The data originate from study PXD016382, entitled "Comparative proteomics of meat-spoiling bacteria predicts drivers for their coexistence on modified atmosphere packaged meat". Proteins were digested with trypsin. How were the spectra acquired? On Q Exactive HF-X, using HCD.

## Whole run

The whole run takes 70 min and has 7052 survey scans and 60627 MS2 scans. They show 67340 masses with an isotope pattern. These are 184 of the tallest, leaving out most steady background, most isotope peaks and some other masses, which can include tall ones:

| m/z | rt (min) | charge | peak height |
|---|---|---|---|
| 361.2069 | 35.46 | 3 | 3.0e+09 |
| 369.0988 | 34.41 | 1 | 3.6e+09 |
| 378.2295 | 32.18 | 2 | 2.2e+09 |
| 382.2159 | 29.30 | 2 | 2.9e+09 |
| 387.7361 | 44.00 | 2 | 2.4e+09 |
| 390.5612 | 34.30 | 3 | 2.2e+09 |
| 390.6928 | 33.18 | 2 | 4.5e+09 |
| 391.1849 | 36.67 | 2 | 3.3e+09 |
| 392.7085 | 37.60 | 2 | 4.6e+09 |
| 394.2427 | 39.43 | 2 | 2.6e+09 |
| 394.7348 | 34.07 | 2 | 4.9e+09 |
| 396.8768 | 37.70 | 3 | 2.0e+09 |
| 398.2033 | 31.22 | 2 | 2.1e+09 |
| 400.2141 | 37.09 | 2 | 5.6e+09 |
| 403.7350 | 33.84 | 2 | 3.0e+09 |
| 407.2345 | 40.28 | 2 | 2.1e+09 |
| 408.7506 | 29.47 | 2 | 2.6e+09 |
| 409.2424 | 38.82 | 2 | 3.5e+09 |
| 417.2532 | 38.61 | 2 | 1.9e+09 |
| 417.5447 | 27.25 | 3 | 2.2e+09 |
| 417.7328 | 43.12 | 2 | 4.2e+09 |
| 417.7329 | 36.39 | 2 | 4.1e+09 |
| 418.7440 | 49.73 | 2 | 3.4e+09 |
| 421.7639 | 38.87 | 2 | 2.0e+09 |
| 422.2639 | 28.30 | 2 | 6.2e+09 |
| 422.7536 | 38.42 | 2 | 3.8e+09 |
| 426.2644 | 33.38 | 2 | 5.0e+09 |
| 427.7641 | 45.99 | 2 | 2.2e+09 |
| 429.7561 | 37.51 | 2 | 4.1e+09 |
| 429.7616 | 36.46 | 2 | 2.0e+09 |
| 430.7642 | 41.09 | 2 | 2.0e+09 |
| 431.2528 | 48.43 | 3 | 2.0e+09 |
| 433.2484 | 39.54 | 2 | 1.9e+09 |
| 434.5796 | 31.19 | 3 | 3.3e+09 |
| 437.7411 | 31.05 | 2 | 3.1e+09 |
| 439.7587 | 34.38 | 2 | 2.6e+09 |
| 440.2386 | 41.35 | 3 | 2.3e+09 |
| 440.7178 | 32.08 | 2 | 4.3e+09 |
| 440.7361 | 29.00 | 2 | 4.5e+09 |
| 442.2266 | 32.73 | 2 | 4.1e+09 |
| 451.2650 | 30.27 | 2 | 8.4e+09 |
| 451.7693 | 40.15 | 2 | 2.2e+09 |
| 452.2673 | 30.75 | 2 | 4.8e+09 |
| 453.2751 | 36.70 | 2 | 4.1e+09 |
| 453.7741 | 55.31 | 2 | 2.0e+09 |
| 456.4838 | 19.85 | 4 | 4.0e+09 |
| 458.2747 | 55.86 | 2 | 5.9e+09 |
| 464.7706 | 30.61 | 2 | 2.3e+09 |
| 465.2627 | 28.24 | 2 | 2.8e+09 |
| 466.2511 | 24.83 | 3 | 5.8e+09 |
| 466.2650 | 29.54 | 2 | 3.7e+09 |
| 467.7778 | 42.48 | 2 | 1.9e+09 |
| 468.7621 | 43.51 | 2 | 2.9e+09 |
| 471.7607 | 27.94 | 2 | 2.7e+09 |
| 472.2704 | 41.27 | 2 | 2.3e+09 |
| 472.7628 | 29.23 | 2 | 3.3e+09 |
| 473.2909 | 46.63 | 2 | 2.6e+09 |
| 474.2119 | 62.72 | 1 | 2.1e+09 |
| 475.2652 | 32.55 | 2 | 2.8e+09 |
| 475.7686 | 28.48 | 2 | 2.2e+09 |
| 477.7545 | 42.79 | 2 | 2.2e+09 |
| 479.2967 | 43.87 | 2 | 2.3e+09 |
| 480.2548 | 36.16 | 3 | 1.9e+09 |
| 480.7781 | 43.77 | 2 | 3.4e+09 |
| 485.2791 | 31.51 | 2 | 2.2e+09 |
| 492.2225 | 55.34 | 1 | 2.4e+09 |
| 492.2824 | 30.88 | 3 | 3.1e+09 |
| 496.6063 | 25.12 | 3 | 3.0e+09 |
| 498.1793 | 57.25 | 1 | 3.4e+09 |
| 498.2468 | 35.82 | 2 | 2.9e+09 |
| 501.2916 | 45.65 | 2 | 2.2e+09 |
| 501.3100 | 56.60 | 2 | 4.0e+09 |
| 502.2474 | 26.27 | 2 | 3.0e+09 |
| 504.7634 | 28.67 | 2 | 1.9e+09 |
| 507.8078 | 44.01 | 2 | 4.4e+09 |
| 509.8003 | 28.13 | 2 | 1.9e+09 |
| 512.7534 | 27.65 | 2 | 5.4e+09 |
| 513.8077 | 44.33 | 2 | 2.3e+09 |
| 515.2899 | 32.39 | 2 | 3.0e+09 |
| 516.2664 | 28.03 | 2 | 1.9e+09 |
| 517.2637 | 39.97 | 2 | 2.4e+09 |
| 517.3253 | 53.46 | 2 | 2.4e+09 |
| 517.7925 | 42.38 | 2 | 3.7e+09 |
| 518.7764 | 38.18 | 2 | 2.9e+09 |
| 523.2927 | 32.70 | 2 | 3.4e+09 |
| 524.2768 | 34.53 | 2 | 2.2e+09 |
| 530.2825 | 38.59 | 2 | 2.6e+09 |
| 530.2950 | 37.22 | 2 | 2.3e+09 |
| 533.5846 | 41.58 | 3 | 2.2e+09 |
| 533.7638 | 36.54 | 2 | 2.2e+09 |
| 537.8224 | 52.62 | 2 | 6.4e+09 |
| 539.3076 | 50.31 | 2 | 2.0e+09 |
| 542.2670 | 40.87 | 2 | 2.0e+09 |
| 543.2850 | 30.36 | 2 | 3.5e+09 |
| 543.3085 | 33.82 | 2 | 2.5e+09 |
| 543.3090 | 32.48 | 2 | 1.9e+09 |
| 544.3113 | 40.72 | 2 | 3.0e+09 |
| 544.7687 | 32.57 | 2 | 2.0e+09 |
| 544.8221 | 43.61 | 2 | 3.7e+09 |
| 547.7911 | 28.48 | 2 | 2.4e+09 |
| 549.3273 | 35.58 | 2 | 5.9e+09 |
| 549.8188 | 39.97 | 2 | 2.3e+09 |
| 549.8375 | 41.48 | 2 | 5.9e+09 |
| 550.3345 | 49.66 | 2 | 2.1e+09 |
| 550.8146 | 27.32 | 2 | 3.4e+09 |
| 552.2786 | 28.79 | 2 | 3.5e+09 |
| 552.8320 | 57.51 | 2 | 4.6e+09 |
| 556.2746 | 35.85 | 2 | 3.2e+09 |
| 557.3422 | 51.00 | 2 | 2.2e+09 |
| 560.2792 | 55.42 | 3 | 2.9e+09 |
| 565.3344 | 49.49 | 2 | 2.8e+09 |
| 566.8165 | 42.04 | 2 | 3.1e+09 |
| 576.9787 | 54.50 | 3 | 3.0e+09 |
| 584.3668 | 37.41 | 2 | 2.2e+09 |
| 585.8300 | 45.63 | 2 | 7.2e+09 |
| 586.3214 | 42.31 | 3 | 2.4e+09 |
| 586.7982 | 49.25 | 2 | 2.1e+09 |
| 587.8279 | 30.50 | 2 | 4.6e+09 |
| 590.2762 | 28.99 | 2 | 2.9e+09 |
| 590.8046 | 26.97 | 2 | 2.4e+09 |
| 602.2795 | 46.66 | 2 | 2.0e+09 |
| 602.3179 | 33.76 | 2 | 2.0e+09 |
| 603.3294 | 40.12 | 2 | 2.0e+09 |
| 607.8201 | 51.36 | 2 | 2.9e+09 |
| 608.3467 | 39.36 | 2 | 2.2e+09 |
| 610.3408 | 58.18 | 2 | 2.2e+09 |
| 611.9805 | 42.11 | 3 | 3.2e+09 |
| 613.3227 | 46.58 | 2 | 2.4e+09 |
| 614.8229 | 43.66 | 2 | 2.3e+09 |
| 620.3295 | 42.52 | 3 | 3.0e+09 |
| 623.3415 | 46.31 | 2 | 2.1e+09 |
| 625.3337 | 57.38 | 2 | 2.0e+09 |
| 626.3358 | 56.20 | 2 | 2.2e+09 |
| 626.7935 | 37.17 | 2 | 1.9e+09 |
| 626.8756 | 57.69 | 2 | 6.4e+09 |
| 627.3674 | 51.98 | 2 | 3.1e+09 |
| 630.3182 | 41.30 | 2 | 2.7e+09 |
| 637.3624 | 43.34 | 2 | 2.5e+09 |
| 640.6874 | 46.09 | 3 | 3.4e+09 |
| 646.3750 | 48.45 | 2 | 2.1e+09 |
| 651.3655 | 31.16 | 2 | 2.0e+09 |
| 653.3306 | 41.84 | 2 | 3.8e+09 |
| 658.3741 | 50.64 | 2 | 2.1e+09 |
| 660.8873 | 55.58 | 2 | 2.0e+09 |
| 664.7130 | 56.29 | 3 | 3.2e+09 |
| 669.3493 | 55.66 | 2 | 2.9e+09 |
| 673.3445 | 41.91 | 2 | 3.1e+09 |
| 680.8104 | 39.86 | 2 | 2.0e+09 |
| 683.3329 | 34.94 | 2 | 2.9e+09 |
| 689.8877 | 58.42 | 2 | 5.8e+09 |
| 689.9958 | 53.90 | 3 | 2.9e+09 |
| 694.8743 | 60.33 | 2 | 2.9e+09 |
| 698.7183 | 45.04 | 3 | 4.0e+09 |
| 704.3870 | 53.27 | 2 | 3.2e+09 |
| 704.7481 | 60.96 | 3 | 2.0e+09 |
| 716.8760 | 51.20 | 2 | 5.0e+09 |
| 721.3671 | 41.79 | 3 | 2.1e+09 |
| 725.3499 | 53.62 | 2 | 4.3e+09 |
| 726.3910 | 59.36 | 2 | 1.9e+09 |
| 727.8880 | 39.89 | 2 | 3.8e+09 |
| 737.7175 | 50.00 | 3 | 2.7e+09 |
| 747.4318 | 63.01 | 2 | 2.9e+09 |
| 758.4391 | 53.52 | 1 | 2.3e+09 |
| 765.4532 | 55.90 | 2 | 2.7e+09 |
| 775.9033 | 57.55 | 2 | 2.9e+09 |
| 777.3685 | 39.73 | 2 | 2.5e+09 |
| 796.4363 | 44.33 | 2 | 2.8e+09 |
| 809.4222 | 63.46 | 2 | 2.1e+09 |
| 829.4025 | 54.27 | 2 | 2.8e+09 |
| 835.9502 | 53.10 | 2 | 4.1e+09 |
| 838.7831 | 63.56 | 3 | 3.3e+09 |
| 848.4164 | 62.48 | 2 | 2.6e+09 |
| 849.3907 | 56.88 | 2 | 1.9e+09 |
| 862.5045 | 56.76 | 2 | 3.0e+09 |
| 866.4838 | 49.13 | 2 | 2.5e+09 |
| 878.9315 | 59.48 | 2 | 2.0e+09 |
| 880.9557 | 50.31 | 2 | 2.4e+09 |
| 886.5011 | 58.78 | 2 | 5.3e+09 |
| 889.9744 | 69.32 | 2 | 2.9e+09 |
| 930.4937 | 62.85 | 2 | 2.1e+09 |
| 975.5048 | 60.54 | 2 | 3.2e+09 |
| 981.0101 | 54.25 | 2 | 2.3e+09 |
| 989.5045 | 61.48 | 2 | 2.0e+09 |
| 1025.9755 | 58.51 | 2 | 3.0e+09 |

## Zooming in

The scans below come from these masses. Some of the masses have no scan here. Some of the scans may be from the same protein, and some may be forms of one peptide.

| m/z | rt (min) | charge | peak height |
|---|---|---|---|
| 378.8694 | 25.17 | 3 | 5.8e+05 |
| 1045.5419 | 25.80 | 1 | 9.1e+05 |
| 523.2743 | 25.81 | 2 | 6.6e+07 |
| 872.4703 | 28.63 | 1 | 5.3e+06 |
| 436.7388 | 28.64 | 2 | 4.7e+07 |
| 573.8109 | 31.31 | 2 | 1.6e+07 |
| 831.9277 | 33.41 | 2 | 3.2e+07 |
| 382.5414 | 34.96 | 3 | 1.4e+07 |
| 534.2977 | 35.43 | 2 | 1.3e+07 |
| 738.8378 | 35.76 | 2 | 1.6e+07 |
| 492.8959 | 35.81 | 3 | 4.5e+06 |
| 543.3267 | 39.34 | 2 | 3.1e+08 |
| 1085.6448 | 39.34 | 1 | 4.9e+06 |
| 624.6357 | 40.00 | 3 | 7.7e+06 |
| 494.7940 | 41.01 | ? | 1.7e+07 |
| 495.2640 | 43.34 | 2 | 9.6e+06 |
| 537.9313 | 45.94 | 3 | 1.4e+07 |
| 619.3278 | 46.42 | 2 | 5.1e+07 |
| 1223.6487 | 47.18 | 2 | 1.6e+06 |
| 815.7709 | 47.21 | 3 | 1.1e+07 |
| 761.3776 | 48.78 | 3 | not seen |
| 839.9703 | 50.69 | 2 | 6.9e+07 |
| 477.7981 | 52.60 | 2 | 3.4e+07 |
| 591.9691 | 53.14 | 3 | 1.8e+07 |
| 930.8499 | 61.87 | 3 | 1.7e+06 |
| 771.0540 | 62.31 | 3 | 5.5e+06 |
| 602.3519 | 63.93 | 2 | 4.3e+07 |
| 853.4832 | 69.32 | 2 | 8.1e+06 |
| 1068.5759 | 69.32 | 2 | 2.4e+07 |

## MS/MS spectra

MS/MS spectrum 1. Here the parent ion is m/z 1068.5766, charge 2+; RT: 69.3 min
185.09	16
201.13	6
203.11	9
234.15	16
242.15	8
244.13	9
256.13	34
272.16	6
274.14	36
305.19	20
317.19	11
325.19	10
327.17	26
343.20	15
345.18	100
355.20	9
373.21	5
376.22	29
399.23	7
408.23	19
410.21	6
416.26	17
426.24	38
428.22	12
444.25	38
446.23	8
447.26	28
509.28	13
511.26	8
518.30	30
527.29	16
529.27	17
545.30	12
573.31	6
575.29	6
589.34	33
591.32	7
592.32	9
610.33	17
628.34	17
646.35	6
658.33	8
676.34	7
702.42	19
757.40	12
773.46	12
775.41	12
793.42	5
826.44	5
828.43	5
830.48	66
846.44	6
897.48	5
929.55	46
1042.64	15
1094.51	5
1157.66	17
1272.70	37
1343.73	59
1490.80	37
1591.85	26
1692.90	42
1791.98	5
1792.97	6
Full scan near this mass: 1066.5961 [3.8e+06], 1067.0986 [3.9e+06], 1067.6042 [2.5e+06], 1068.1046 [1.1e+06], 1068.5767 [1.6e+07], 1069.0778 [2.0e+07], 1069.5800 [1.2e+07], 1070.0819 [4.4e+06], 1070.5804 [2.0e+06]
Proposed sequence: TTAAVTTFADDIVGALAAAAASK, probability 99%
Source protein: Phosphatidylglycerophosphatase A (KII88_09350, A0AB35G1R7)
Interpreted peaks: 185.09 -> b2-H2O+, 201.13 -> int. VT, 203.11 -> b2+, 234.15 -> y2+, 242.15 -> int. AAV, 244.13 -> int. TAA, 256.13 -> b3-H2O+, 272.16 -> int. AVT, 274.14 -> b3+, 305.19 -> y3+, 317.19 -> a4+, 327.17 -> b4-H2O+, 343.20 -> int. TAAV, 345.18 -> b4+, 373.21 -> int. AVTT, 376.22 -> y4+, 416.26 -> a5+, 426.24 -> b5-H2O+, 444.25 -> b5+, 447.26 -> y5+, 518.30 -> y6+, 527.29 -> b6-H2O+, 545.30 -> b6+, 589.34 -> y7+, 628.34 -> b7-H2O+, 646.35 -> b7+, 702.42 -> y8+, 773.46 -> y9+, 775.41 -> b8-H2O+, 793.42 -> b8+, 830.48 -> y10+, 846.44 -> b9-H2O+, 929.55 -> y11+, 1042.64 -> y12+, 1094.51 -> b11+, 1157.66 -> y13+, 1272.70 -> y14+, 1343.73 -> y15+, 1490.80 -> y16+, 1591.85 -> y17+, 1692.90 -> y18+, 1791.98 -> y19+

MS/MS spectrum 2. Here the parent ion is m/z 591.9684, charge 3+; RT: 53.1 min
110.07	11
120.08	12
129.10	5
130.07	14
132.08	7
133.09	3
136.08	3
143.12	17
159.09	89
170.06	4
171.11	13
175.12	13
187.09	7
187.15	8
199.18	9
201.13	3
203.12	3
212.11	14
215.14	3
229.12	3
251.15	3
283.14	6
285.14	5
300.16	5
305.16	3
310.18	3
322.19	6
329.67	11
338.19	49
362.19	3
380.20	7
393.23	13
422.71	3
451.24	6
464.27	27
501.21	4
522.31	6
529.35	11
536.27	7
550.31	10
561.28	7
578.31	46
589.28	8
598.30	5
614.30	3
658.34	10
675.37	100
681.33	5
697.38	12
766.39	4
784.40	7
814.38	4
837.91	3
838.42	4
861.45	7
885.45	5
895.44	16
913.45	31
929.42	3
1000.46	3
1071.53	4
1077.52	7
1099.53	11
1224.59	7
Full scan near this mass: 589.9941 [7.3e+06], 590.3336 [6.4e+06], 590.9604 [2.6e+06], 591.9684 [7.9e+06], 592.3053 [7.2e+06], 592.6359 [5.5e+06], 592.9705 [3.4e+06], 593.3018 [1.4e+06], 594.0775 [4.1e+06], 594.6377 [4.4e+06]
Proposed sequence: VAELHFSEWPNAAFR, probability 99%
Source protein: Uncharacterized protein (KII88_04475, A0AB35FZ62)
Interpreted peaks: 110.07 -> Imm-H, 120.08 -> Imm-F, 143.12 -> a2+, 159.09 -> Imm-W, 171.11 -> b2+, 175.12 -> y1+, 212.11 -> int. PN, 251.15 -> int. LH, 283.14 -> int. PNA, 285.14 -> int. HF, 300.16 -> b3+, 305.16 -> y2-NH3+, 322.19 -> y2+, 329.67 -> y6-NH3++, 338.19 -> y6++, 362.19 -> int. ELH-H2O, 380.20 -> int. ELH, 393.23 -> y3+, 422.71 -> y7-NH3++, 451.24 -> int. AELH, 464.27 -> y4+, 522.31 -> a5+, 550.31 -> b5+, 561.28 -> y5-NH3+, 578.31 -> y5+, 658.34 -> y6-NH3+, 675.37 -> y6+, 681.33 -> y11++, 697.38 -> b6+, 766.39 -> b7-H2O+, 784.40 -> b7+, 837.91 -> y14++, 838.42 -> y14++ M+1, 861.45 -> y7+, 885.45 -> a8+, 895.44 -> b8-H2O+, 913.45 -> b8+, 1071.53 -> a9+, 1077.52 -> y9+, 1099.53 -> b9+, 1224.59 -> y10+

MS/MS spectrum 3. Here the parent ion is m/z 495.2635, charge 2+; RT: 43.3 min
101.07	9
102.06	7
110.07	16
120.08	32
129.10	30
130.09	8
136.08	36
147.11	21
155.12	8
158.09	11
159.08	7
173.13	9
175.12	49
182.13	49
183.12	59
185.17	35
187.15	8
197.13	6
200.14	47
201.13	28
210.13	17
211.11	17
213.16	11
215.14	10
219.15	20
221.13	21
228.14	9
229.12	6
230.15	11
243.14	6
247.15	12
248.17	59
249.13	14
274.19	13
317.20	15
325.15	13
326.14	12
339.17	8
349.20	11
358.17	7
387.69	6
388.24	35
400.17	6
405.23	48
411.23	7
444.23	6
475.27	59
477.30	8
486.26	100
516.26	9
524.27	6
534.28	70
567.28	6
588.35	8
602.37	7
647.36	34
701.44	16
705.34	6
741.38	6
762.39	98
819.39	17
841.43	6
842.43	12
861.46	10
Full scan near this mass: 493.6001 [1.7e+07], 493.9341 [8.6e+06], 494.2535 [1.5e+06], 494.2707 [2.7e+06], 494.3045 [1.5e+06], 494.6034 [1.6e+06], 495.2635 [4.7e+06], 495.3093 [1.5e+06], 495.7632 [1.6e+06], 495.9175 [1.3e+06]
Proposed sequence: QVDLEMVR, probability 99%
Source protein: Uncharacterized protein (KII88_04475, A0AB35FZ62)
Interpreted peaks: 101.07 -> a1+, 102.06 -> Imm-E, 158.09 -> y1-NH3+, 175.12 -> y1+, 200.14 -> a2+, 201.13 -> int. DL-CO, 210.13 -> b2-H2O+, 211.11 -> b2-NH3+, 215.14 -> int. LE-CO, 228.14 -> b2+, 229.12 -> int. DL, 243.14 -> int. LE, 274.19 -> y2+, 325.15 -> b3-H2O+, 326.14 -> b3-NH3+, 358.17 -> int. DLE, 405.23 -> y3+, 486.26 -> precursor-H2O++, 516.26 -> y4-H2O+, 534.28 -> y4+, 567.28 -> b5-H2O+, 647.36 -> y5+, 762.39 -> y6+, 861.46 -> y7+

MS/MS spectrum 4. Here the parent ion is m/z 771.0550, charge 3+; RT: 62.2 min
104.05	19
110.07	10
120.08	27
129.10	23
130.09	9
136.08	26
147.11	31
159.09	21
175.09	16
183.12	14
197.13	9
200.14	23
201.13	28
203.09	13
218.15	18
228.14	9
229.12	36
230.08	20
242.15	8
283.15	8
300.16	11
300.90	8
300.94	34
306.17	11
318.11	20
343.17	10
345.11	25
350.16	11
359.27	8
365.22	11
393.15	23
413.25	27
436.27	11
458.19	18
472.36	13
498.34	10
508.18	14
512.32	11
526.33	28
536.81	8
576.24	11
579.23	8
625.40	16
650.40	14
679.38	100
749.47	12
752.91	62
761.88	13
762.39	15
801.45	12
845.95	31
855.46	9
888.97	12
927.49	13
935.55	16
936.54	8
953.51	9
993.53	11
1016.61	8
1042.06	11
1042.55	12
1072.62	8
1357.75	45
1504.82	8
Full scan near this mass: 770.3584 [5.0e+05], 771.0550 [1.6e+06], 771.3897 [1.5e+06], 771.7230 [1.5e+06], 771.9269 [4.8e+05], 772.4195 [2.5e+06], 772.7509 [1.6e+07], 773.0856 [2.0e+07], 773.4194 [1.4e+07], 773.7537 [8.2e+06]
Proposed sequence: IDNDYWFPSTHWVTIAFAK, probability 99%
Source protein: Uncharacterized protein (KII88_04475, A0AB35FZ62)
Interpreted peaks: 110.07 -> Imm-H, 120.08 -> Imm-F, 129.10 -> y1-H2O+, 130.09 -> y1-NH3+, 136.08 -> Imm-Y, 147.11 -> y1+, 159.09 -> Imm-W, 183.12 -> y3++, 200.14 -> y2-H2O+, 201.13 -> a2+, 218.15 -> y2+, 229.12 -> b2+, 230.08 -> int. DN, 343.17 -> b3+, 345.11 -> int. DND, 365.22 -> y3+, 393.15 -> int. NDY, 436.27 -> y4+, 458.19 -> b4+, 536.81 -> y9++, 579.23 -> int. NDYW, 650.40 -> y6+, 679.38 -> y12++, 749.47 -> y7+, 752.91 -> y13++, 845.95 -> y14++, 927.49 -> y15++, 935.55 -> y8+, 1072.62 -> y9+, 1357.75 -> y12+, 1504.82 -> y13+

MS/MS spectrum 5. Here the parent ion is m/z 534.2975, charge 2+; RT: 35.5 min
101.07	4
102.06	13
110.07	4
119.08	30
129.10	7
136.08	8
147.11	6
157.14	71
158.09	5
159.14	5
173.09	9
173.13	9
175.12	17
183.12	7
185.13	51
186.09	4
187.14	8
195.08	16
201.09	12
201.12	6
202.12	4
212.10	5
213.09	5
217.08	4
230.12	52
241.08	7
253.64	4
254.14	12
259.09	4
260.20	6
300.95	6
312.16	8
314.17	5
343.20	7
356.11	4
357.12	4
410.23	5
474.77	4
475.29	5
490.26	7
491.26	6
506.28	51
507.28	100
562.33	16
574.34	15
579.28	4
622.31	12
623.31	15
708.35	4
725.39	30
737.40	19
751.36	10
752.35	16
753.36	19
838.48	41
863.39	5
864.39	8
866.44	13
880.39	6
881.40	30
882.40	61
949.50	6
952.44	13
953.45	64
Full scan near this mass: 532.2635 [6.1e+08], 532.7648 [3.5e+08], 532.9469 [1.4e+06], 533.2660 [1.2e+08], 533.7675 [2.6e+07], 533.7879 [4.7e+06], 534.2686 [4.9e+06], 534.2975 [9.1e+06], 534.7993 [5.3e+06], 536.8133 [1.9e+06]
Proposed sequence: TQLYSSQLK, probability 99%
Source protein: Uncharacterized protein (KII88_04475, A0AB35FZ62)
Interpreted peaks: 101.07 -> Imm-Q, 129.10 -> y1-H2O+, 136.08 -> Imm-Y, 147.11 -> y1+, 202.12 -> a2+, 212.10 -> b2-H2O+, 213.09 -> b2-NH3+, 230.12 -> b2+, 260.20 -> y2+, 343.20 -> b3+, 474.77 -> y8-H2O++, 475.29 -> y4+, 562.33 -> y5+, 725.39 -> y6+, 838.48 -> y7+, 949.50 -> y8-NH3+

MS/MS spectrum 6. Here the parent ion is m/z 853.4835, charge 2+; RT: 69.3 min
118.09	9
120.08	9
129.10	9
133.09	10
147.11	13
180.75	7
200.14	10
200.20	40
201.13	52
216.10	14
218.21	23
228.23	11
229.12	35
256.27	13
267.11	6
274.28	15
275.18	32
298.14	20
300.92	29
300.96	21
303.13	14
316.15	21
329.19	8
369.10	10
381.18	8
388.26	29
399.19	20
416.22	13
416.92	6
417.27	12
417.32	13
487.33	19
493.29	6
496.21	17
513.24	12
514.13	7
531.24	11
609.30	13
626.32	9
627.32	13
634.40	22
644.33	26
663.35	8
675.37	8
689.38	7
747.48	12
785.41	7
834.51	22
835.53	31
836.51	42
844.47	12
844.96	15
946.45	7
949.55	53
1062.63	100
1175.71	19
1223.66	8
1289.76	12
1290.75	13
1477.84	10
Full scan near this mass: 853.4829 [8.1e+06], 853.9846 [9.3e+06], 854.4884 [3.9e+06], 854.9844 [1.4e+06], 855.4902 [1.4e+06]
Proposed sequence: DLSTNILDSLFVLGAK, probability 99%
Source protein: Uncharacterized protein (KII88_04475, A0AB35FZ62)
Interpreted peaks: 120.08 -> Imm-F, 129.10 -> y1-H2O+, 147.11 -> y1+, 200.14 -> y2-H2O+, 201.13 -> a2+, 216.10 -> int. TN, 229.12 -> b2+, 275.18 -> y3+, 298.14 -> b3-H2O+, 303.13 -> int. STN, 316.15 -> b3+, 388.26 -> y4+, 399.19 -> b4-H2O+, 416.22 -> int. LSTN, 487.33 -> y5+, 513.24 -> b5-H2O+, 531.24 -> b5+, 626.32 -> b6-H2O+, 627.32 -> b6-NH3+, 634.40 -> y6+, 644.33 -> b6+, 747.48 -> y7+, 834.51 -> y8+, 844.47 -> precursor-H2O++, 844.96 -> precursor-NH3++, 949.55 -> y9+, 1062.63 -> y10+, 1175.71 -> y11+, 1289.76 -> y12+, 1290.75 -> y12+ M+1, 1477.84 -> y14+

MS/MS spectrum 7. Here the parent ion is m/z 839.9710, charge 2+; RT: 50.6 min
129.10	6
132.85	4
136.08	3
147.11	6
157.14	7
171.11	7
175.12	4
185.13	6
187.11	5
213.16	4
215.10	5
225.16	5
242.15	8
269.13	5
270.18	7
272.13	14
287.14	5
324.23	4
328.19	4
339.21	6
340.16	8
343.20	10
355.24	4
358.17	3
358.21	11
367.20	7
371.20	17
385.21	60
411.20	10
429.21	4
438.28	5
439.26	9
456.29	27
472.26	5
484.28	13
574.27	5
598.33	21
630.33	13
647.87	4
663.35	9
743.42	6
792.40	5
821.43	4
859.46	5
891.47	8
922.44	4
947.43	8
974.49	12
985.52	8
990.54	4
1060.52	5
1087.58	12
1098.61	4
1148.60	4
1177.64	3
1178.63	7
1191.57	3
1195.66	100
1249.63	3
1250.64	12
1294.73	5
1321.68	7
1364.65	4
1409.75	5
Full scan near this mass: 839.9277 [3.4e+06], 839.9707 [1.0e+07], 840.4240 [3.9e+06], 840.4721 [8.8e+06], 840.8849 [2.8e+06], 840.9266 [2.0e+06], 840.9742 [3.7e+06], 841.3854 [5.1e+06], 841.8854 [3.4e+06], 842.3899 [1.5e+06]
Proposed sequence: LGVDVPLNQLGTNPNK, probability 99%
Source protein: Hydrolase (KII88_03150, A0AB35FYV6)
Interpreted peaks: 129.10 -> y1-H2O+, 147.11 -> y1+, 171.11 -> b2+, 187.11 -> int. VD-CO, 215.10 -> int. VD, 242.15 -> int. QL, 270.18 -> b3+, 272.13 -> int. GVD, 358.21 -> y3+, 367.20 -> b4-H2O+, 371.20 -> int. GVDV, 385.21 -> b4+, 456.29 -> a5+, 472.26 -> y4+, 484.28 -> b5+, 598.33 -> y11++, 630.33 -> y6+, 647.87 -> y12++, 743.42 -> y7+, 985.52 -> y9+, 1098.61 -> y10+, 1177.64 -> y11-H2O+, 1178.63 -> y11-NH3+, 1195.66 -> y11+, 1294.73 -> y12+, 1409.75 -> y13+
Further peaks fit a co-eluting peptide: AGGTAAYIDAENALDVK/2 at m/z 839.93, with 287.14 -> b4+, 358.17 -> b5+, 429.21 -> b6+, 859.46 -> y8+, 974.49 -> y9+, 1087.58 -> y10+, 1250.64 -> y11+, 1321.68 -> y12+

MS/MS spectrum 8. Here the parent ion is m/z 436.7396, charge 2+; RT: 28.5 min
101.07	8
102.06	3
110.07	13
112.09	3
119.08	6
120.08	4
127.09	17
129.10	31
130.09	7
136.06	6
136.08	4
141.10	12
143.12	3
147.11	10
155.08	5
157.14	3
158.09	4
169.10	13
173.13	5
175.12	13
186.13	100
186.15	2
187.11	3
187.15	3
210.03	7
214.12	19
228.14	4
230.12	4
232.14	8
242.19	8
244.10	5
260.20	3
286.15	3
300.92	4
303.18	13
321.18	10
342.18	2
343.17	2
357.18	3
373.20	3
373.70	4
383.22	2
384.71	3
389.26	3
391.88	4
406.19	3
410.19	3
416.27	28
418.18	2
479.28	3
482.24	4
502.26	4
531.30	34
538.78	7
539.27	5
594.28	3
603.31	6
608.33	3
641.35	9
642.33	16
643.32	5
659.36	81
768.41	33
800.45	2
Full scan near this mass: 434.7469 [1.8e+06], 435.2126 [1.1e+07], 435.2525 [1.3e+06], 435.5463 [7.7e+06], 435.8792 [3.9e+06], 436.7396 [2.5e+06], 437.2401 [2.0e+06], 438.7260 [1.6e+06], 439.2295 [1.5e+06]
Proposed sequence: NVQDIAGR, probability 99%
Source protein: carbonic anhydrase (KII88_00520, A0AB35FWV9)
Interpreted peaks: 101.07 -> Imm-Q, 112.09 -> Imm-R-NH3, 158.09 -> y1-NH3+, 175.12 -> y1+, 186.13 -> a2+, 214.12 -> b2+, 228.14 -> int. VQ, 232.14 -> y2+, 244.10 -> int. QD, 286.15 -> y3-NH3+, 303.18 -> y3+, 321.18 -> y6-H2O++, 342.18 -> b3+, 343.17 -> int. VQD, 357.18 -> int. QDI, 416.27 -> y4+, 531.30 -> y5+, 641.35 -> y6-H2O+, 642.33 -> y6-NH3+, 659.36 -> y6+

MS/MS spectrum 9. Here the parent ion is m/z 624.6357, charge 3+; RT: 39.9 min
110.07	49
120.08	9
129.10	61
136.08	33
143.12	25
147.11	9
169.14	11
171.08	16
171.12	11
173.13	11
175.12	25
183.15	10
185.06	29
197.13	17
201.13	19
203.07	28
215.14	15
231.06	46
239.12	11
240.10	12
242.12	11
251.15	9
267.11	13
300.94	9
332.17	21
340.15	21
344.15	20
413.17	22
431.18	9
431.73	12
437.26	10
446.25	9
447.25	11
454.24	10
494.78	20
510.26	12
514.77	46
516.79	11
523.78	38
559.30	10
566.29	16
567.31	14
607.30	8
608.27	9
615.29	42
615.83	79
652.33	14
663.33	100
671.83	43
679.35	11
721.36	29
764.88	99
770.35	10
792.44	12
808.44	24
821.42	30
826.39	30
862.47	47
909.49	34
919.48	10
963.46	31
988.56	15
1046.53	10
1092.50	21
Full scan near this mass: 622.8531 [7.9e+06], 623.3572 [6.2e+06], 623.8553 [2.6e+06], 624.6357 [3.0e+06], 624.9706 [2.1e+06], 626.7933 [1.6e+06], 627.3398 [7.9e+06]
Proposed sequence: DDLSVIHEHYPNNYR, probability 99%
Source protein: carbonic anhydrase (KII88_00520, A0AB35FWV9)
Interpreted peaks: 110.07 -> Imm-H, 136.08 -> Imm-Y, 173.13 -> int. LS-CO, 175.12 -> y1+, 201.13 -> int. LS, 203.07 -> a2+, 231.06 -> b2+, 239.12 -> int. HE-CO, 251.15 -> int. IH, 267.11 -> int. HE, 332.17 -> y5++, 344.15 -> b3+, 413.17 -> b4-H2O+, 431.18 -> b4+, 615.29 -> y9++, 663.33 -> y5+, 671.83 -> y10++, 721.36 -> y11++, 764.88 -> y12++, 821.42 -> y13++, 826.39 -> y6+, 963.46 -> y7+, 1092.50 -> y8+

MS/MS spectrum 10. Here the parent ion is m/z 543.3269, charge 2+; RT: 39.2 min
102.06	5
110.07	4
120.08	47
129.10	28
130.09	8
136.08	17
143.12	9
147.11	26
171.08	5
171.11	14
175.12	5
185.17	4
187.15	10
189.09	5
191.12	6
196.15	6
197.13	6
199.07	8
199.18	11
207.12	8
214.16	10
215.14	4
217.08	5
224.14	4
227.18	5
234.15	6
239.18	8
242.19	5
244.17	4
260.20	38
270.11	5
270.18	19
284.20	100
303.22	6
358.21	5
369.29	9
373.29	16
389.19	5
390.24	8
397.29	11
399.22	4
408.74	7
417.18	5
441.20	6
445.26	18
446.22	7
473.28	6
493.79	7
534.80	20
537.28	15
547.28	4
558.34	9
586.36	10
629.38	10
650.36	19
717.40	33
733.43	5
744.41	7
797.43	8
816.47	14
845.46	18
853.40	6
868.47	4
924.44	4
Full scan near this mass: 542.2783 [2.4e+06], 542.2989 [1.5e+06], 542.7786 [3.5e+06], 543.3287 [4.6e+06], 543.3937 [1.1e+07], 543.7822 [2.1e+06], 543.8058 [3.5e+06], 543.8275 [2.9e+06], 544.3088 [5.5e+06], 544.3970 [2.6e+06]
Proposed sequence: VGLVGELDRK, probability 99%
Source protein: Phosphatidylglycerophosphatase A (KII88_09350, A0AB35G1R7)
Interpreted peaks: 102.06 -> Imm-E, 129.10 -> a2+, 130.09 -> y1-NH3+, 147.11 -> y1+, 242.19 -> a3+, 270.18 -> b3+, 303.22 -> y2+, 408.74 -> y7++, 493.79 -> y9++, 717.40 -> y6+, 816.47 -> y7+
Further peaks fit a co-eluting peptide: ESAFLM(+15.99)SGVK/2 at m/z 542.78, with 217.08 -> b2+, 390.24 -> y4+, 537.28 -> y5+, 650.36 -> y6+, 797.43 -> y7+, 868.47 -> y8+

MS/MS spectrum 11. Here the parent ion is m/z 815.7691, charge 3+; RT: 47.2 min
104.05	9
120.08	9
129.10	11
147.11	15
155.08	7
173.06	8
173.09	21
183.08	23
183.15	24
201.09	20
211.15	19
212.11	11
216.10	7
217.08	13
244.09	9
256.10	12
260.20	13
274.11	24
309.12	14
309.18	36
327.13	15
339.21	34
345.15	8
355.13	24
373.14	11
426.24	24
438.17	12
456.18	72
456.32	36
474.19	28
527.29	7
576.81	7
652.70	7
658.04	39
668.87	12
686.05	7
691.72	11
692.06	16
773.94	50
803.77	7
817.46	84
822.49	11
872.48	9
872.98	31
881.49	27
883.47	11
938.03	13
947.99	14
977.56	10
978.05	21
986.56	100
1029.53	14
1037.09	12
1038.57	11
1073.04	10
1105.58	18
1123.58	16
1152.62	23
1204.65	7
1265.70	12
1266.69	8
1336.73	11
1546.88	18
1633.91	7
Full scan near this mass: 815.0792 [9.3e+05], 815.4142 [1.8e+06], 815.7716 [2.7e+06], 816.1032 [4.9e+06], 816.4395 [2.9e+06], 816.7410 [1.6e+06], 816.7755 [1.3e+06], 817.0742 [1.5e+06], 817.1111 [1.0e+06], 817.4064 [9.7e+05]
Proposed sequence: EAGDTPLQSPIAINSEHTQPVIK, probability 99%
Source protein: carbonic anhydrase (KII88_00520, A0AB35FWV9)
Interpreted peaks: 129.10 -> y1-H2O+, 147.11 -> y1+, 173.06 -> int. GD, 173.09 -> a2+, 183.08 -> b2-H2O+, 183.15 -> int. PL-CO, 201.09 -> b2+, 211.15 -> int. PL, 216.10 -> int. QS, 217.08 -> int. DT, 244.09 -> int. AGD, 256.10 -> int. GDT-H2O, 260.20 -> y2+, 274.11 -> int. GDT, 339.21 -> int. PLQ, 345.15 -> a4+, 355.13 -> b4-H2O+, 373.14 -> b4+, 426.24 -> int. PLQS, 456.18 -> b5-H2O+, 456.32 -> y4+, 474.19 -> b5+, 576.81 -> y10++, 668.87 -> y12++, 773.94 -> y14++, 817.46 -> y15++, 822.49 -> y7+, 872.48 -> y16-H2O++, 872.98 -> y16-NH3++, 881.49 -> y16++, 938.03 -> y17++, 978.05 -> y18-NH3++, 986.56 -> y18++, 1037.09 -> y19++, 1038.57 -> y9+, 1152.62 -> y10+, 1265.70 -> y11+, 1336.73 -> y12+, 1546.88 -> y14+, 1633.91 -> y15+

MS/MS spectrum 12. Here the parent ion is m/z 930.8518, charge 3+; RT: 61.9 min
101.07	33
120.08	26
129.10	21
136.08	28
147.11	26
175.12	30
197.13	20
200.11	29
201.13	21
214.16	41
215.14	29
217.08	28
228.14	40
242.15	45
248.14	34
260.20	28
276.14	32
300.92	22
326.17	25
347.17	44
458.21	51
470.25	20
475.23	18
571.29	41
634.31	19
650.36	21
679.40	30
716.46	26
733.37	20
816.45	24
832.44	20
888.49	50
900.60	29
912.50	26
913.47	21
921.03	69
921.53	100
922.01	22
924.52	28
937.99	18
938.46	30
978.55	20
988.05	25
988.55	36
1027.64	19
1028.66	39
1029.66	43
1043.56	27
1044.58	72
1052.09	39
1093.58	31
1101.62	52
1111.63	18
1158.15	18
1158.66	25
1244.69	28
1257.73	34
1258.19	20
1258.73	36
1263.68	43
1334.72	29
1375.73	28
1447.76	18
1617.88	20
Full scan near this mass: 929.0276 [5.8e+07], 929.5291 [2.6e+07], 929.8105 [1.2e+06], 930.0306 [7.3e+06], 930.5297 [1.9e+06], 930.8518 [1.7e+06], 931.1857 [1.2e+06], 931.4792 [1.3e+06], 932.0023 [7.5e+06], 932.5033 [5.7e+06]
Proposed sequence: QFAQLVQTQAVQLAGLDALDTFQKR isolated at M+1, probability 99%
Source protein: Uncharacterized protein (KII88_04475, A0AB35FZ62)
Interpreted peaks: 101.07 -> a1+, 120.08 -> Imm-F, 175.12 -> y1+, 242.15 -> int. LAG, 248.14 -> a2+, 276.14 -> b2+, 347.17 -> b3+, 458.21 -> b4-NH3+, 475.23 -> b4+, 571.29 -> b5-NH3+, 679.40 -> y5+, 924.52 -> precursor-H2O+++, 978.55 -> y8+, 988.05 -> y18++, 988.55 -> y18++ M+1, 1043.56 -> y19-NH3++, 1052.09 -> y19++, 1093.58 -> y9+, 1101.62 -> y20++, 1158.15 -> y21++, 1263.68 -> y11+, 1334.72 -> y12+

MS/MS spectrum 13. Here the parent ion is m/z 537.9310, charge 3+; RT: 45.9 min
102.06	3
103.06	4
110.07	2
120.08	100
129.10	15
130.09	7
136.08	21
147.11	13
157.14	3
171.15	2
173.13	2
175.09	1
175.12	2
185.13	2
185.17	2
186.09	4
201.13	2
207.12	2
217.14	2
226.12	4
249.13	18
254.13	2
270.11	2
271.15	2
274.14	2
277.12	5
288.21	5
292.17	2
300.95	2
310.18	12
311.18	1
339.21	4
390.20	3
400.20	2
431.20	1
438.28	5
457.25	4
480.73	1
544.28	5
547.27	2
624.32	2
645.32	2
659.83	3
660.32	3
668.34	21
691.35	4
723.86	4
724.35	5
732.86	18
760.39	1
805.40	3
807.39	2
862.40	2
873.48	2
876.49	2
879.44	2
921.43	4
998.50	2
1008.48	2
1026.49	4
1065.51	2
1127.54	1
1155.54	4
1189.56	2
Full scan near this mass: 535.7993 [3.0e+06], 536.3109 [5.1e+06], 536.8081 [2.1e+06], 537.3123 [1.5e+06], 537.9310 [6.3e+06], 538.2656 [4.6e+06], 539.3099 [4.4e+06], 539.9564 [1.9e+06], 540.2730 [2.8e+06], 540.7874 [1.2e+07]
Proposed sequence: FENRPYNFSFYK, probability 99%
Source protein: Hydrolase (KII88_03150, A0AB35FYV6)
Interpreted peaks: 102.06 -> Imm-E, 120.08 -> Imm-F, 129.10 -> y1-H2O+, 130.09 -> y1-NH3+, 136.08 -> Imm-Y, 147.11 -> y1+, 249.13 -> a2+, 271.15 -> int. NR, 274.14 -> b4++, 277.12 -> b2+, 292.17 -> y2-H2O+, 310.18 -> y2+, 400.20 -> int. ENR, 457.25 -> y3+, 544.28 -> y4+, 547.27 -> b4+, 659.83 -> y10-NH3++, 668.34 -> y10++, 691.35 -> y5+, 723.86 -> y11-H2O++, 724.35 -> y11-NH3++, 732.86 -> y11++, 805.40 -> y6+, 807.39 -> b6+, 921.43 -> b7+, 1065.51 -> y8+, 1127.54 -> a9+, 1155.54 -> b9+

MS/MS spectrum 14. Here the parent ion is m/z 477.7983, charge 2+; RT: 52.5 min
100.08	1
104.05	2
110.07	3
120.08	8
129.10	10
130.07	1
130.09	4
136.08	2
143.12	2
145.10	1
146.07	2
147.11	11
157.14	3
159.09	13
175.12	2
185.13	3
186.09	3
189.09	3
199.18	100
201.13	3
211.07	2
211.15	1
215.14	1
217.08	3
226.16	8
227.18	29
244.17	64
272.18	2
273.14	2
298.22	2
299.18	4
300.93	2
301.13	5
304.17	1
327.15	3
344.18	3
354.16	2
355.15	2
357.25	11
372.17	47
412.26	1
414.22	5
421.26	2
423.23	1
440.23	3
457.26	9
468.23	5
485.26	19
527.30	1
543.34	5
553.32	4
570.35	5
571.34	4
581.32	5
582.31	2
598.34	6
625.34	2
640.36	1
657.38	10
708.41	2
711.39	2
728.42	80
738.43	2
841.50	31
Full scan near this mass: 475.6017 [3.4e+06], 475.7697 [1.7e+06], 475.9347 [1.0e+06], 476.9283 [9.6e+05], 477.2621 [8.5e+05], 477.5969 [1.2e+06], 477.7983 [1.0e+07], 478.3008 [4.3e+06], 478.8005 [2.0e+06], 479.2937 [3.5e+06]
Proposed sequence: ILANWLPK, probability 99%
Source protein: carbonic anhydrase (KII88_00520, A0AB35FWV9)
Interpreted peaks: 129.10 -> y1-H2O+, 130.09 -> y1-NH3+, 147.11 -> y1+, 157.14 -> int. LA-CO, 159.09 -> Imm-W, 185.13 -> int. LA, 186.09 -> int. AN, 199.18 -> a2+, 211.15 -> int. LP, 226.16 -> y2-H2O+, 227.18 -> b2+, 244.17 -> y2+, 273.14 -> int. NW-CO, 298.22 -> b3+, 299.18 -> int. LAN, 301.13 -> int. NW, 357.25 -> y3+, 372.17 -> int. ANW, 412.26 -> b4+, 414.22 -> int. NWL, 421.26 -> y7++, 485.26 -> int. LANW, 543.34 -> y4+, 570.35 -> a5+, 581.32 -> b5-NH3+, 598.34 -> b5+, 640.36 -> y5-NH3+, 657.38 -> y5+, 711.39 -> y6-NH3+, 728.42 -> y6+, 841.50 -> y7+

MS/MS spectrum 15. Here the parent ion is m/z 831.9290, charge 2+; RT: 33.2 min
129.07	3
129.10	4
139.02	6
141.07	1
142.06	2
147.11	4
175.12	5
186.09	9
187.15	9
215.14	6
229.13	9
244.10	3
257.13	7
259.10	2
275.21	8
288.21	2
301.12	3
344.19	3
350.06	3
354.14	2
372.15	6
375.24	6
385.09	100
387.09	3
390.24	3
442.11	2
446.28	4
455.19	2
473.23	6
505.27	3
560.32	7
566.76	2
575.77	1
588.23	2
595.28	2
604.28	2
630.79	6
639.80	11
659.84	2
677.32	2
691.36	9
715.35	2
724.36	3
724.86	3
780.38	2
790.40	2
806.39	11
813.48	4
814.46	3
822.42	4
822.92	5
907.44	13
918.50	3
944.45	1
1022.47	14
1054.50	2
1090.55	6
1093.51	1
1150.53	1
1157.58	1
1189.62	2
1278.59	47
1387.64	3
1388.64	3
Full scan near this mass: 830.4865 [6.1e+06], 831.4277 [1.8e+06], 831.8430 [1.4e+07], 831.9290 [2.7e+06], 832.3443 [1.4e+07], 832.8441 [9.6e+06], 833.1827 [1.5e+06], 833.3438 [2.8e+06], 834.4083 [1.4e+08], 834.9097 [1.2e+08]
Proposed sequence: no confident match

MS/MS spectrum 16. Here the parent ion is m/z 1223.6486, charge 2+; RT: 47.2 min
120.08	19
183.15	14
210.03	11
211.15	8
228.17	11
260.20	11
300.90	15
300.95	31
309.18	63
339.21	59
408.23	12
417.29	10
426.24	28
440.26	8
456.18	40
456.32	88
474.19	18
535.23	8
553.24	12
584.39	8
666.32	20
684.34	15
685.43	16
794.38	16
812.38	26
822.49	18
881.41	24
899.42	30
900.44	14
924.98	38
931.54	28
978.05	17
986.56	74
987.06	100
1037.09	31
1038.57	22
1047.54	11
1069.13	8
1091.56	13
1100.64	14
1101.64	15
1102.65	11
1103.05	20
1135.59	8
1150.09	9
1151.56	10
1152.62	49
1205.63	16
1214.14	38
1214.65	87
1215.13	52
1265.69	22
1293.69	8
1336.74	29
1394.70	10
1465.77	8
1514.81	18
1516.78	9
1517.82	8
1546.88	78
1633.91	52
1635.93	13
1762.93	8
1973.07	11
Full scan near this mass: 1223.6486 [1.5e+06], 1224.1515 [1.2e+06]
Proposed sequence: EAGDTPLQSPIAINSEHTQPVIK isolated at M+1, probability 99%
Source protein: carbonic anhydrase (KII88_00520, A0AB35FWV9)
Interpreted peaks: 183.15 -> int. PL-CO, 211.15 -> int. PL, 260.20 -> y2+, 339.21 -> int. PLQ, 426.24 -> int. PLQS, 456.18 -> b5-H2O+, 456.32 -> y4+, 474.19 -> b5+, 553.24 -> b6-H2O+, 584.39 -> y5+, 666.32 -> b7-H2O+, 684.34 -> b7+, 685.43 -> y6+, 794.38 -> b8-H2O+, 812.38 -> b8+, 822.49 -> y7+, 881.41 -> b9-H2O+, 899.42 -> b9+, 978.05 -> y18-NH3++, 986.56 -> y18++, 987.06 -> y18++ M+1, 1037.09 -> y19++, 1038.57 -> y9+, 1091.56 -> b11-H2O+, 1135.59 -> y10-NH3+, 1150.09 -> b22++, 1152.62 -> y10+, 1214.14 -> precursor-H2O++, 1214.65 -> precursor-NH3++, 1265.69 -> y11+, 1293.69 -> b13+, 1336.74 -> y12+, 1546.88 -> y14+, 1633.91 -> y15+

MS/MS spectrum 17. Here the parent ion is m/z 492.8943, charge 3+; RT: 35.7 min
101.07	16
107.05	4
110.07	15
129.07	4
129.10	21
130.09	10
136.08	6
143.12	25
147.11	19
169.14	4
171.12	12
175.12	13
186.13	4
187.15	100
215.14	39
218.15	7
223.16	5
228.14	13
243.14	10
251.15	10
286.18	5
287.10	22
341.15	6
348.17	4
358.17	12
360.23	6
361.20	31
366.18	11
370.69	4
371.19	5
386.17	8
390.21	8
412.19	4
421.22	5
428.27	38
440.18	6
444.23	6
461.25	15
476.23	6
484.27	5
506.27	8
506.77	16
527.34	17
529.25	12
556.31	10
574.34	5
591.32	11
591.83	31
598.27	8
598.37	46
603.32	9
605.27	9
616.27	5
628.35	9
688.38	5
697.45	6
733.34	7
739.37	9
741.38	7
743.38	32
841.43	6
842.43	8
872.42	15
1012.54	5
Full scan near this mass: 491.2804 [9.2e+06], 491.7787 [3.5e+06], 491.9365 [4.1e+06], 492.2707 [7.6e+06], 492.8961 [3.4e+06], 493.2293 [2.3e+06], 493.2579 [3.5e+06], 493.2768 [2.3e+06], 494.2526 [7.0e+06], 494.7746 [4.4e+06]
Proposed sequence: HLDYSQQEDWR, probability 99%
Source protein: carbonic anhydrase (KII88_00520, A0AB35FWV9)
Interpreted peaks: 101.07 -> Imm-Q, 110.07 -> Imm-H, 136.08 -> Imm-Y, 175.12 -> y1+, 223.16 -> a2+, 251.15 -> b2+, 348.17 -> b3-H2O+, 361.20 -> y2+, 366.18 -> b3+, 476.23 -> y3+, 529.25 -> b4+, 598.27 -> b5-H2O+, 605.27 -> y4+, 616.27 -> b5+, 733.34 -> y5+

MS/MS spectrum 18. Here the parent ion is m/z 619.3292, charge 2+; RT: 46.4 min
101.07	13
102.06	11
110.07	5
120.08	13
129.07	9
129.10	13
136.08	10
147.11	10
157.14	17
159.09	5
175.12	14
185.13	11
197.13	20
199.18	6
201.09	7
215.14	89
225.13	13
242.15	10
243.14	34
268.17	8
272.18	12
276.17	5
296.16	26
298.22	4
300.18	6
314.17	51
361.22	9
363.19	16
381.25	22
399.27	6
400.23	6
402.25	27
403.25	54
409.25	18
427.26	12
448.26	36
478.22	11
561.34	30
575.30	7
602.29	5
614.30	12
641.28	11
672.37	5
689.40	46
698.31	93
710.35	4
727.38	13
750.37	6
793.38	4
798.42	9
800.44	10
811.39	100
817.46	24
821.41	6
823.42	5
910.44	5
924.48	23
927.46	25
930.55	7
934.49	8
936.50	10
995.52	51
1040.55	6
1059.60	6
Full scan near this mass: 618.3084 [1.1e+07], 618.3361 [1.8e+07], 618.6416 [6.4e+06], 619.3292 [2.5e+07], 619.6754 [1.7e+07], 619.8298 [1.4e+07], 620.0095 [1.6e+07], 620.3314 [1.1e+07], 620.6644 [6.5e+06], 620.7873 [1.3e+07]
Proposed sequence: EIAIIGYDSEK, probability 99%
Source protein: Phosphatidylglycerophosphatase A (KII88_09350, A0AB35G1R7)
Interpreted peaks: 102.06 -> a1+, 129.10 -> y1-H2O+, 136.08 -> Imm-Y, 147.11 -> y1+, 157.14 -> int. IA-CO, 185.13 -> int. IA, 215.14 -> a2+, 225.13 -> b2-H2O+, 243.14 -> b2+, 296.16 -> b3-H2O+, 298.22 -> int. IAI, 314.17 -> b3+, 363.19 -> y3+, 399.27 -> a4+, 409.25 -> b4-H2O+, 427.26 -> b4+, 478.22 -> y4+, 641.28 -> y5+, 698.31 -> y6+, 793.38 -> y7-H2O+, 811.39 -> y7+, 924.48 -> y8+, 995.52 -> y9+
Further peaks fit a co-eluting peptide: KNNEQLAELQQLSSVR/3 at m/z 619.68, with 175.12 -> y1+, 361.22 -> y3+, 448.26 -> y4+, 561.34 -> y5+, 614.30 -> b5+, 689.40 -> y6+, 727.38 -> b6+, 798.42 -> b7+, 817.46 -> y7+, 927.46 -> b8+, 930.55 -> y8+, 1040.55 -> b9+, 1059.60 -> y9+

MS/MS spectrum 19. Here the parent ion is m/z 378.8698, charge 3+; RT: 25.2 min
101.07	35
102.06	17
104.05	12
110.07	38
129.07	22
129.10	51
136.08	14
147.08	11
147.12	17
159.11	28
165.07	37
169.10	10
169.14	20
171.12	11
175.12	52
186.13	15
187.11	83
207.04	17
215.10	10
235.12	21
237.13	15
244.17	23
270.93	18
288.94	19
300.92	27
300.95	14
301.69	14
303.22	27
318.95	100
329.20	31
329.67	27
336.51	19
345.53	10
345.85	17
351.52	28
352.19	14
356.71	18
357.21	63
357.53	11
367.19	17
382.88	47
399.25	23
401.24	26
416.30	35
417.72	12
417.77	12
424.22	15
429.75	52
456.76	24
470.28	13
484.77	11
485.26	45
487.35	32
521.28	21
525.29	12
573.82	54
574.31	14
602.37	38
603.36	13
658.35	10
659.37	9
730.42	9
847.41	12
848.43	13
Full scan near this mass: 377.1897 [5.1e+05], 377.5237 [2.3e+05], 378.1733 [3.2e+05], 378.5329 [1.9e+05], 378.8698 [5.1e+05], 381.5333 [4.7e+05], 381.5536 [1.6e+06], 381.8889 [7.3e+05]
Proposed sequence: none found

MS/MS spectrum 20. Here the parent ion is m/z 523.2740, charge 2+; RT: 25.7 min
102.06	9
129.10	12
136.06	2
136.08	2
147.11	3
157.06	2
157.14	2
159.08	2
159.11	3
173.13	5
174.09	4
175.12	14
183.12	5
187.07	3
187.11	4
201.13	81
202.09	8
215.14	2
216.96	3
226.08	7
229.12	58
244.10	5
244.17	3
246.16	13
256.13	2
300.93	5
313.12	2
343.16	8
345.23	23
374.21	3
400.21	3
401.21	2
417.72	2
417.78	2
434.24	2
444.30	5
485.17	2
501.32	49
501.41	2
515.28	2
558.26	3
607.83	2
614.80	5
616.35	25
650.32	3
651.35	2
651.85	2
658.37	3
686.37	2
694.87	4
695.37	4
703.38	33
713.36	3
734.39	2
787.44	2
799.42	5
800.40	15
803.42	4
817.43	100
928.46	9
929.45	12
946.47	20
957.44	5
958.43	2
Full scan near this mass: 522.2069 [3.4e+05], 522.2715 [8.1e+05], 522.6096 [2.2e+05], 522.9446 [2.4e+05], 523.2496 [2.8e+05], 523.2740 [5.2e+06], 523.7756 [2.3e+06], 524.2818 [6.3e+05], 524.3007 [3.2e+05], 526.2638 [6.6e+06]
Proposed sequence: VENSDGVVAR, probability 99%
Source protein: Hydrolase (KII88_03150, A0AB35FYV6)
Interpreted peaks: 102.06 -> Imm-E, 174.09 -> int. NS-CO, 175.12 -> y1+, 201.13 -> a2+, 202.09 -> int. NS, 226.08 -> int. EN-H2O, 229.12 -> b2+, 244.10 -> int. EN, 246.16 -> y2+, 343.16 -> b3+, 345.23 -> y3+, 400.21 -> y8-H2O++, 444.30 -> y4+, 501.32 -> y5+, 616.35 -> y6+, 703.38 -> y7+, 799.42 -> y8-H2O+, 800.40 -> y8-NH3+, 817.43 -> y8+, 928.46 -> y9-H2O+, 929.45 -> y9-NH3+, 946.47 -> y9+

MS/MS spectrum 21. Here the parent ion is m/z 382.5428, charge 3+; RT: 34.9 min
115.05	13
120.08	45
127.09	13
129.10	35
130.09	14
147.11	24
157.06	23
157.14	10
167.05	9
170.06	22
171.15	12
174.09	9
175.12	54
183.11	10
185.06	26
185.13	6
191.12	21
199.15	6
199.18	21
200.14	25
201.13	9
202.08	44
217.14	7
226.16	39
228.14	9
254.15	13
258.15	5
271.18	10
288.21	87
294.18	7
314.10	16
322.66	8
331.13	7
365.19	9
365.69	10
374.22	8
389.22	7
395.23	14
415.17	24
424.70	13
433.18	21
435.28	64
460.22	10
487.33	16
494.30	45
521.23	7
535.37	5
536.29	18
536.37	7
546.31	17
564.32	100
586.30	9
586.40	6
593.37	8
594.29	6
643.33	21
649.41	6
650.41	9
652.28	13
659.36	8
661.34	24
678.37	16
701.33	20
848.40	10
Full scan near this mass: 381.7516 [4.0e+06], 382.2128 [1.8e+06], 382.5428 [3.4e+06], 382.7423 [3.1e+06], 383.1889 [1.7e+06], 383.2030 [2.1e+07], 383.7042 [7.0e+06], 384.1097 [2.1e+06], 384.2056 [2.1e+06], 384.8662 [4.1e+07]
Proposed sequence: ILAFDSHQSK, probability 90%
Source protein: Uncharacterized protein (KII88_04475, A0AB35FZ62)
Interpreted peaks: 120.08 -> Imm-F, 129.10 -> y1-H2O+, 130.09 -> y1-NH3+, 147.11 -> y1+, 199.18 -> a2+, 424.70 -> y7++, 460.22 -> y8++, 586.30 -> y5+, 701.33 -> y6+, 848.40 -> y7+

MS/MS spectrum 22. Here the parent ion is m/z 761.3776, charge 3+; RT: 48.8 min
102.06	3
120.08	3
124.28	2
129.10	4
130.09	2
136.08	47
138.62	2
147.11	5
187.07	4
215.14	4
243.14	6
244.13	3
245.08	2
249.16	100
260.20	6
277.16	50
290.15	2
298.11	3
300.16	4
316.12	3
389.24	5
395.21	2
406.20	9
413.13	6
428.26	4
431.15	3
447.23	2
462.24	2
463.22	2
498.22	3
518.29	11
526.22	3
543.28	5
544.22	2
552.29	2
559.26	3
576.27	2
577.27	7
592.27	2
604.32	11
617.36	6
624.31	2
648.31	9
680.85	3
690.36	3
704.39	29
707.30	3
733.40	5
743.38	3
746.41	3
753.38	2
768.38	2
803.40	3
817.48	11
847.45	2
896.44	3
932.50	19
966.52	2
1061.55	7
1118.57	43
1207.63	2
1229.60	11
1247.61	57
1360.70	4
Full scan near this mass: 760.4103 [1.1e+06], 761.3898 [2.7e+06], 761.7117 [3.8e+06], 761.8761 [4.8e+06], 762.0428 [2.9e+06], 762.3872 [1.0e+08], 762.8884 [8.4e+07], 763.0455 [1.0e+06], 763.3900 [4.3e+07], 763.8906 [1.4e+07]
Proposed sequence: not identified

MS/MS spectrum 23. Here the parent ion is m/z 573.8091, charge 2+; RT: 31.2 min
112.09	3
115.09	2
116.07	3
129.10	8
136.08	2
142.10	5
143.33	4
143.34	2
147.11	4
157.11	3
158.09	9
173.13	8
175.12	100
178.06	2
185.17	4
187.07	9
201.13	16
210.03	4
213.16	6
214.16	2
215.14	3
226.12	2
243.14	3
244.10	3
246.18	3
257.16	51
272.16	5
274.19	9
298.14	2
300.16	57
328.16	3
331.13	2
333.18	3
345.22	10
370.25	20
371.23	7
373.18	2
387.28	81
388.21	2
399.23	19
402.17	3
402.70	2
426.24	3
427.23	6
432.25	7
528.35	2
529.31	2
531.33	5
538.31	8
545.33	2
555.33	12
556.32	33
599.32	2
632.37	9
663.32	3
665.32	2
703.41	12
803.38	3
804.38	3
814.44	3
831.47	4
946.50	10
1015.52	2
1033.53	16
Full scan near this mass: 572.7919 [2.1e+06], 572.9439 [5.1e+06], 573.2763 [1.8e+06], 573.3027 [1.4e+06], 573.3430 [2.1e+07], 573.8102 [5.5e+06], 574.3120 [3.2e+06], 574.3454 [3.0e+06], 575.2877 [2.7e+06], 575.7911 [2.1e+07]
Proposed sequence: ISDQASLSPTK, probability 99%
Source protein: Uncharacterized protein (KII88_04475, A0AB35FZ62)
Interpreted peaks: 129.10 -> y1-H2O+, 147.11 -> y1+, 173.13 -> a2+, 201.13 -> b2+, 298.14 -> b3-H2O+, 345.22 -> y3+, 432.25 -> y4+, 545.33 -> y5+, 632.37 -> y6+, 703.41 -> y7+, 814.44 -> y8-NH3+, 831.47 -> y8+, 946.50 -> y9+, 1015.52 -> y10-H2O+, 1033.53 -> y10+

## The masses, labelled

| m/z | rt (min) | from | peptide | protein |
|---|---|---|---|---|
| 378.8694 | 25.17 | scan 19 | not assigned | - |
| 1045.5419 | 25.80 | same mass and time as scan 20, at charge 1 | VENSDGVVAR | Hydrolase (A0AB35FYV6) |
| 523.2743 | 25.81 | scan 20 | VENSDGVVAR | Hydrolase (A0AB35FYV6) |
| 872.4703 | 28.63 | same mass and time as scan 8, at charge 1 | NVQDIAGR | carbonic anhydrase (A0AB35FWV9) |
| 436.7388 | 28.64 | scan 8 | NVQDIAGR | carbonic anhydrase (A0AB35FWV9) |
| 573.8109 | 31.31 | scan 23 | ISDQASLSPTK | Uncharacterized protein (A0AB35FZ62) |
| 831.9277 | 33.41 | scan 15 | not assigned | - |
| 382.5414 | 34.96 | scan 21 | ILAFDSHQSK | Uncharacterized protein (A0AB35FZ62) |
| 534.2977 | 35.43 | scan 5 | TQLYSSQLK | Uncharacterized protein (A0AB35FZ62) |
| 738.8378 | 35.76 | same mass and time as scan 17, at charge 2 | HLDYSQQEDWR | carbonic anhydrase (A0AB35FWV9) |
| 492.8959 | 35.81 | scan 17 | HLDYSQQEDWR | carbonic anhydrase (A0AB35FWV9) |
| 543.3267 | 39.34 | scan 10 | VGLVGELDRK | Phosphatidylglycerophosphatase A (A0AB35G1R7) |
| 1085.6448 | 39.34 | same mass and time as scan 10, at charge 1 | VGLVGELDRK | Phosphatidylglycerophosphatase A (A0AB35G1R7) |
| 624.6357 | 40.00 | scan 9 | DDLSVIHEHYPNNYR | carbonic anhydrase (A0AB35FWV9) |
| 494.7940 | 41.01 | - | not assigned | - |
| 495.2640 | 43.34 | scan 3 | QVDLEMVR | Uncharacterized protein (A0AB35FZ62) |
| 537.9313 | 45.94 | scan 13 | FENRPYNFSFYK | Hydrolase (A0AB35FYV6) |
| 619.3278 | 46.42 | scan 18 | EIAIIGYDSEK | Phosphatidylglycerophosphatase A (A0AB35G1R7) |
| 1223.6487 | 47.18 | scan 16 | EAGDTPLQSPIAINSEHTQPVIK isolated at M+1 | carbonic anhydrase (A0AB35FWV9) |
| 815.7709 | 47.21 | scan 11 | EAGDTPLQSPIAINSEHTQPVIK | carbonic anhydrase (A0AB35FWV9) |
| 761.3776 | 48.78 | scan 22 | not assigned | - |
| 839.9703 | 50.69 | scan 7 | LGVDVPLNQLGTNPNK | Hydrolase (A0AB35FYV6) |
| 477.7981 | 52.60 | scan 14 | ILANWLPK | carbonic anhydrase (A0AB35FWV9) |
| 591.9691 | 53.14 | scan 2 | VAELHFSEWPNAAFR | Uncharacterized protein (A0AB35FZ62) |
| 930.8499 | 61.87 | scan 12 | QFAQLVQTQAVQLAGLDALDTFQKR isolated at M+1 | Uncharacterized protein (A0AB35FZ62) |
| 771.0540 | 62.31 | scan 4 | IDNDYWFPSTHWVTIAFAK | Uncharacterized protein (A0AB35FZ62) |
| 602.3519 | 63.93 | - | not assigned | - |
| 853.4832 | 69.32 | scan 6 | DLSTNILDSLFVLGAK | Uncharacterized protein (A0AB35FZ62) |
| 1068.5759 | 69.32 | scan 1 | TTAAVTTFADDIVGALAAAAASK | Phosphatidylglycerophosphatase A (A0AB35G1R7) |

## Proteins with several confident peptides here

- Scans 1, 10 and 18: 3 peptides of Phosphatidylglycerophosphatase A (KII88_09350, A0AB35G1R7). These scans cover residues 22-32, 120-129 and 132-154 of its 172 residues.
- Scans 2, 3, 4, 5, 6, 12, 21 and 23: 8 peptides of Uncharacterized protein (KII88_04475, A0AB35FZ62). These scans cover residues 6-14, 46-55, 59-88, 97-111, 149-173, 198-205 and 207-222 of its 305 residues.
- Scans 7, 13 and 20: 3 peptides of Hydrolase (KII88_03150, A0AB35FYV6). These scans cover residues 72-81, 85-96 and 142-157 of its 170 residues.
- Scans 8, 9, 11, 14, 16 and 17: 5 peptides of carbonic anhydrase (KII88_00520, A0AB35FWV9). These scans cover residues 3-36, 136-143 and 177-199 of its 208 residues.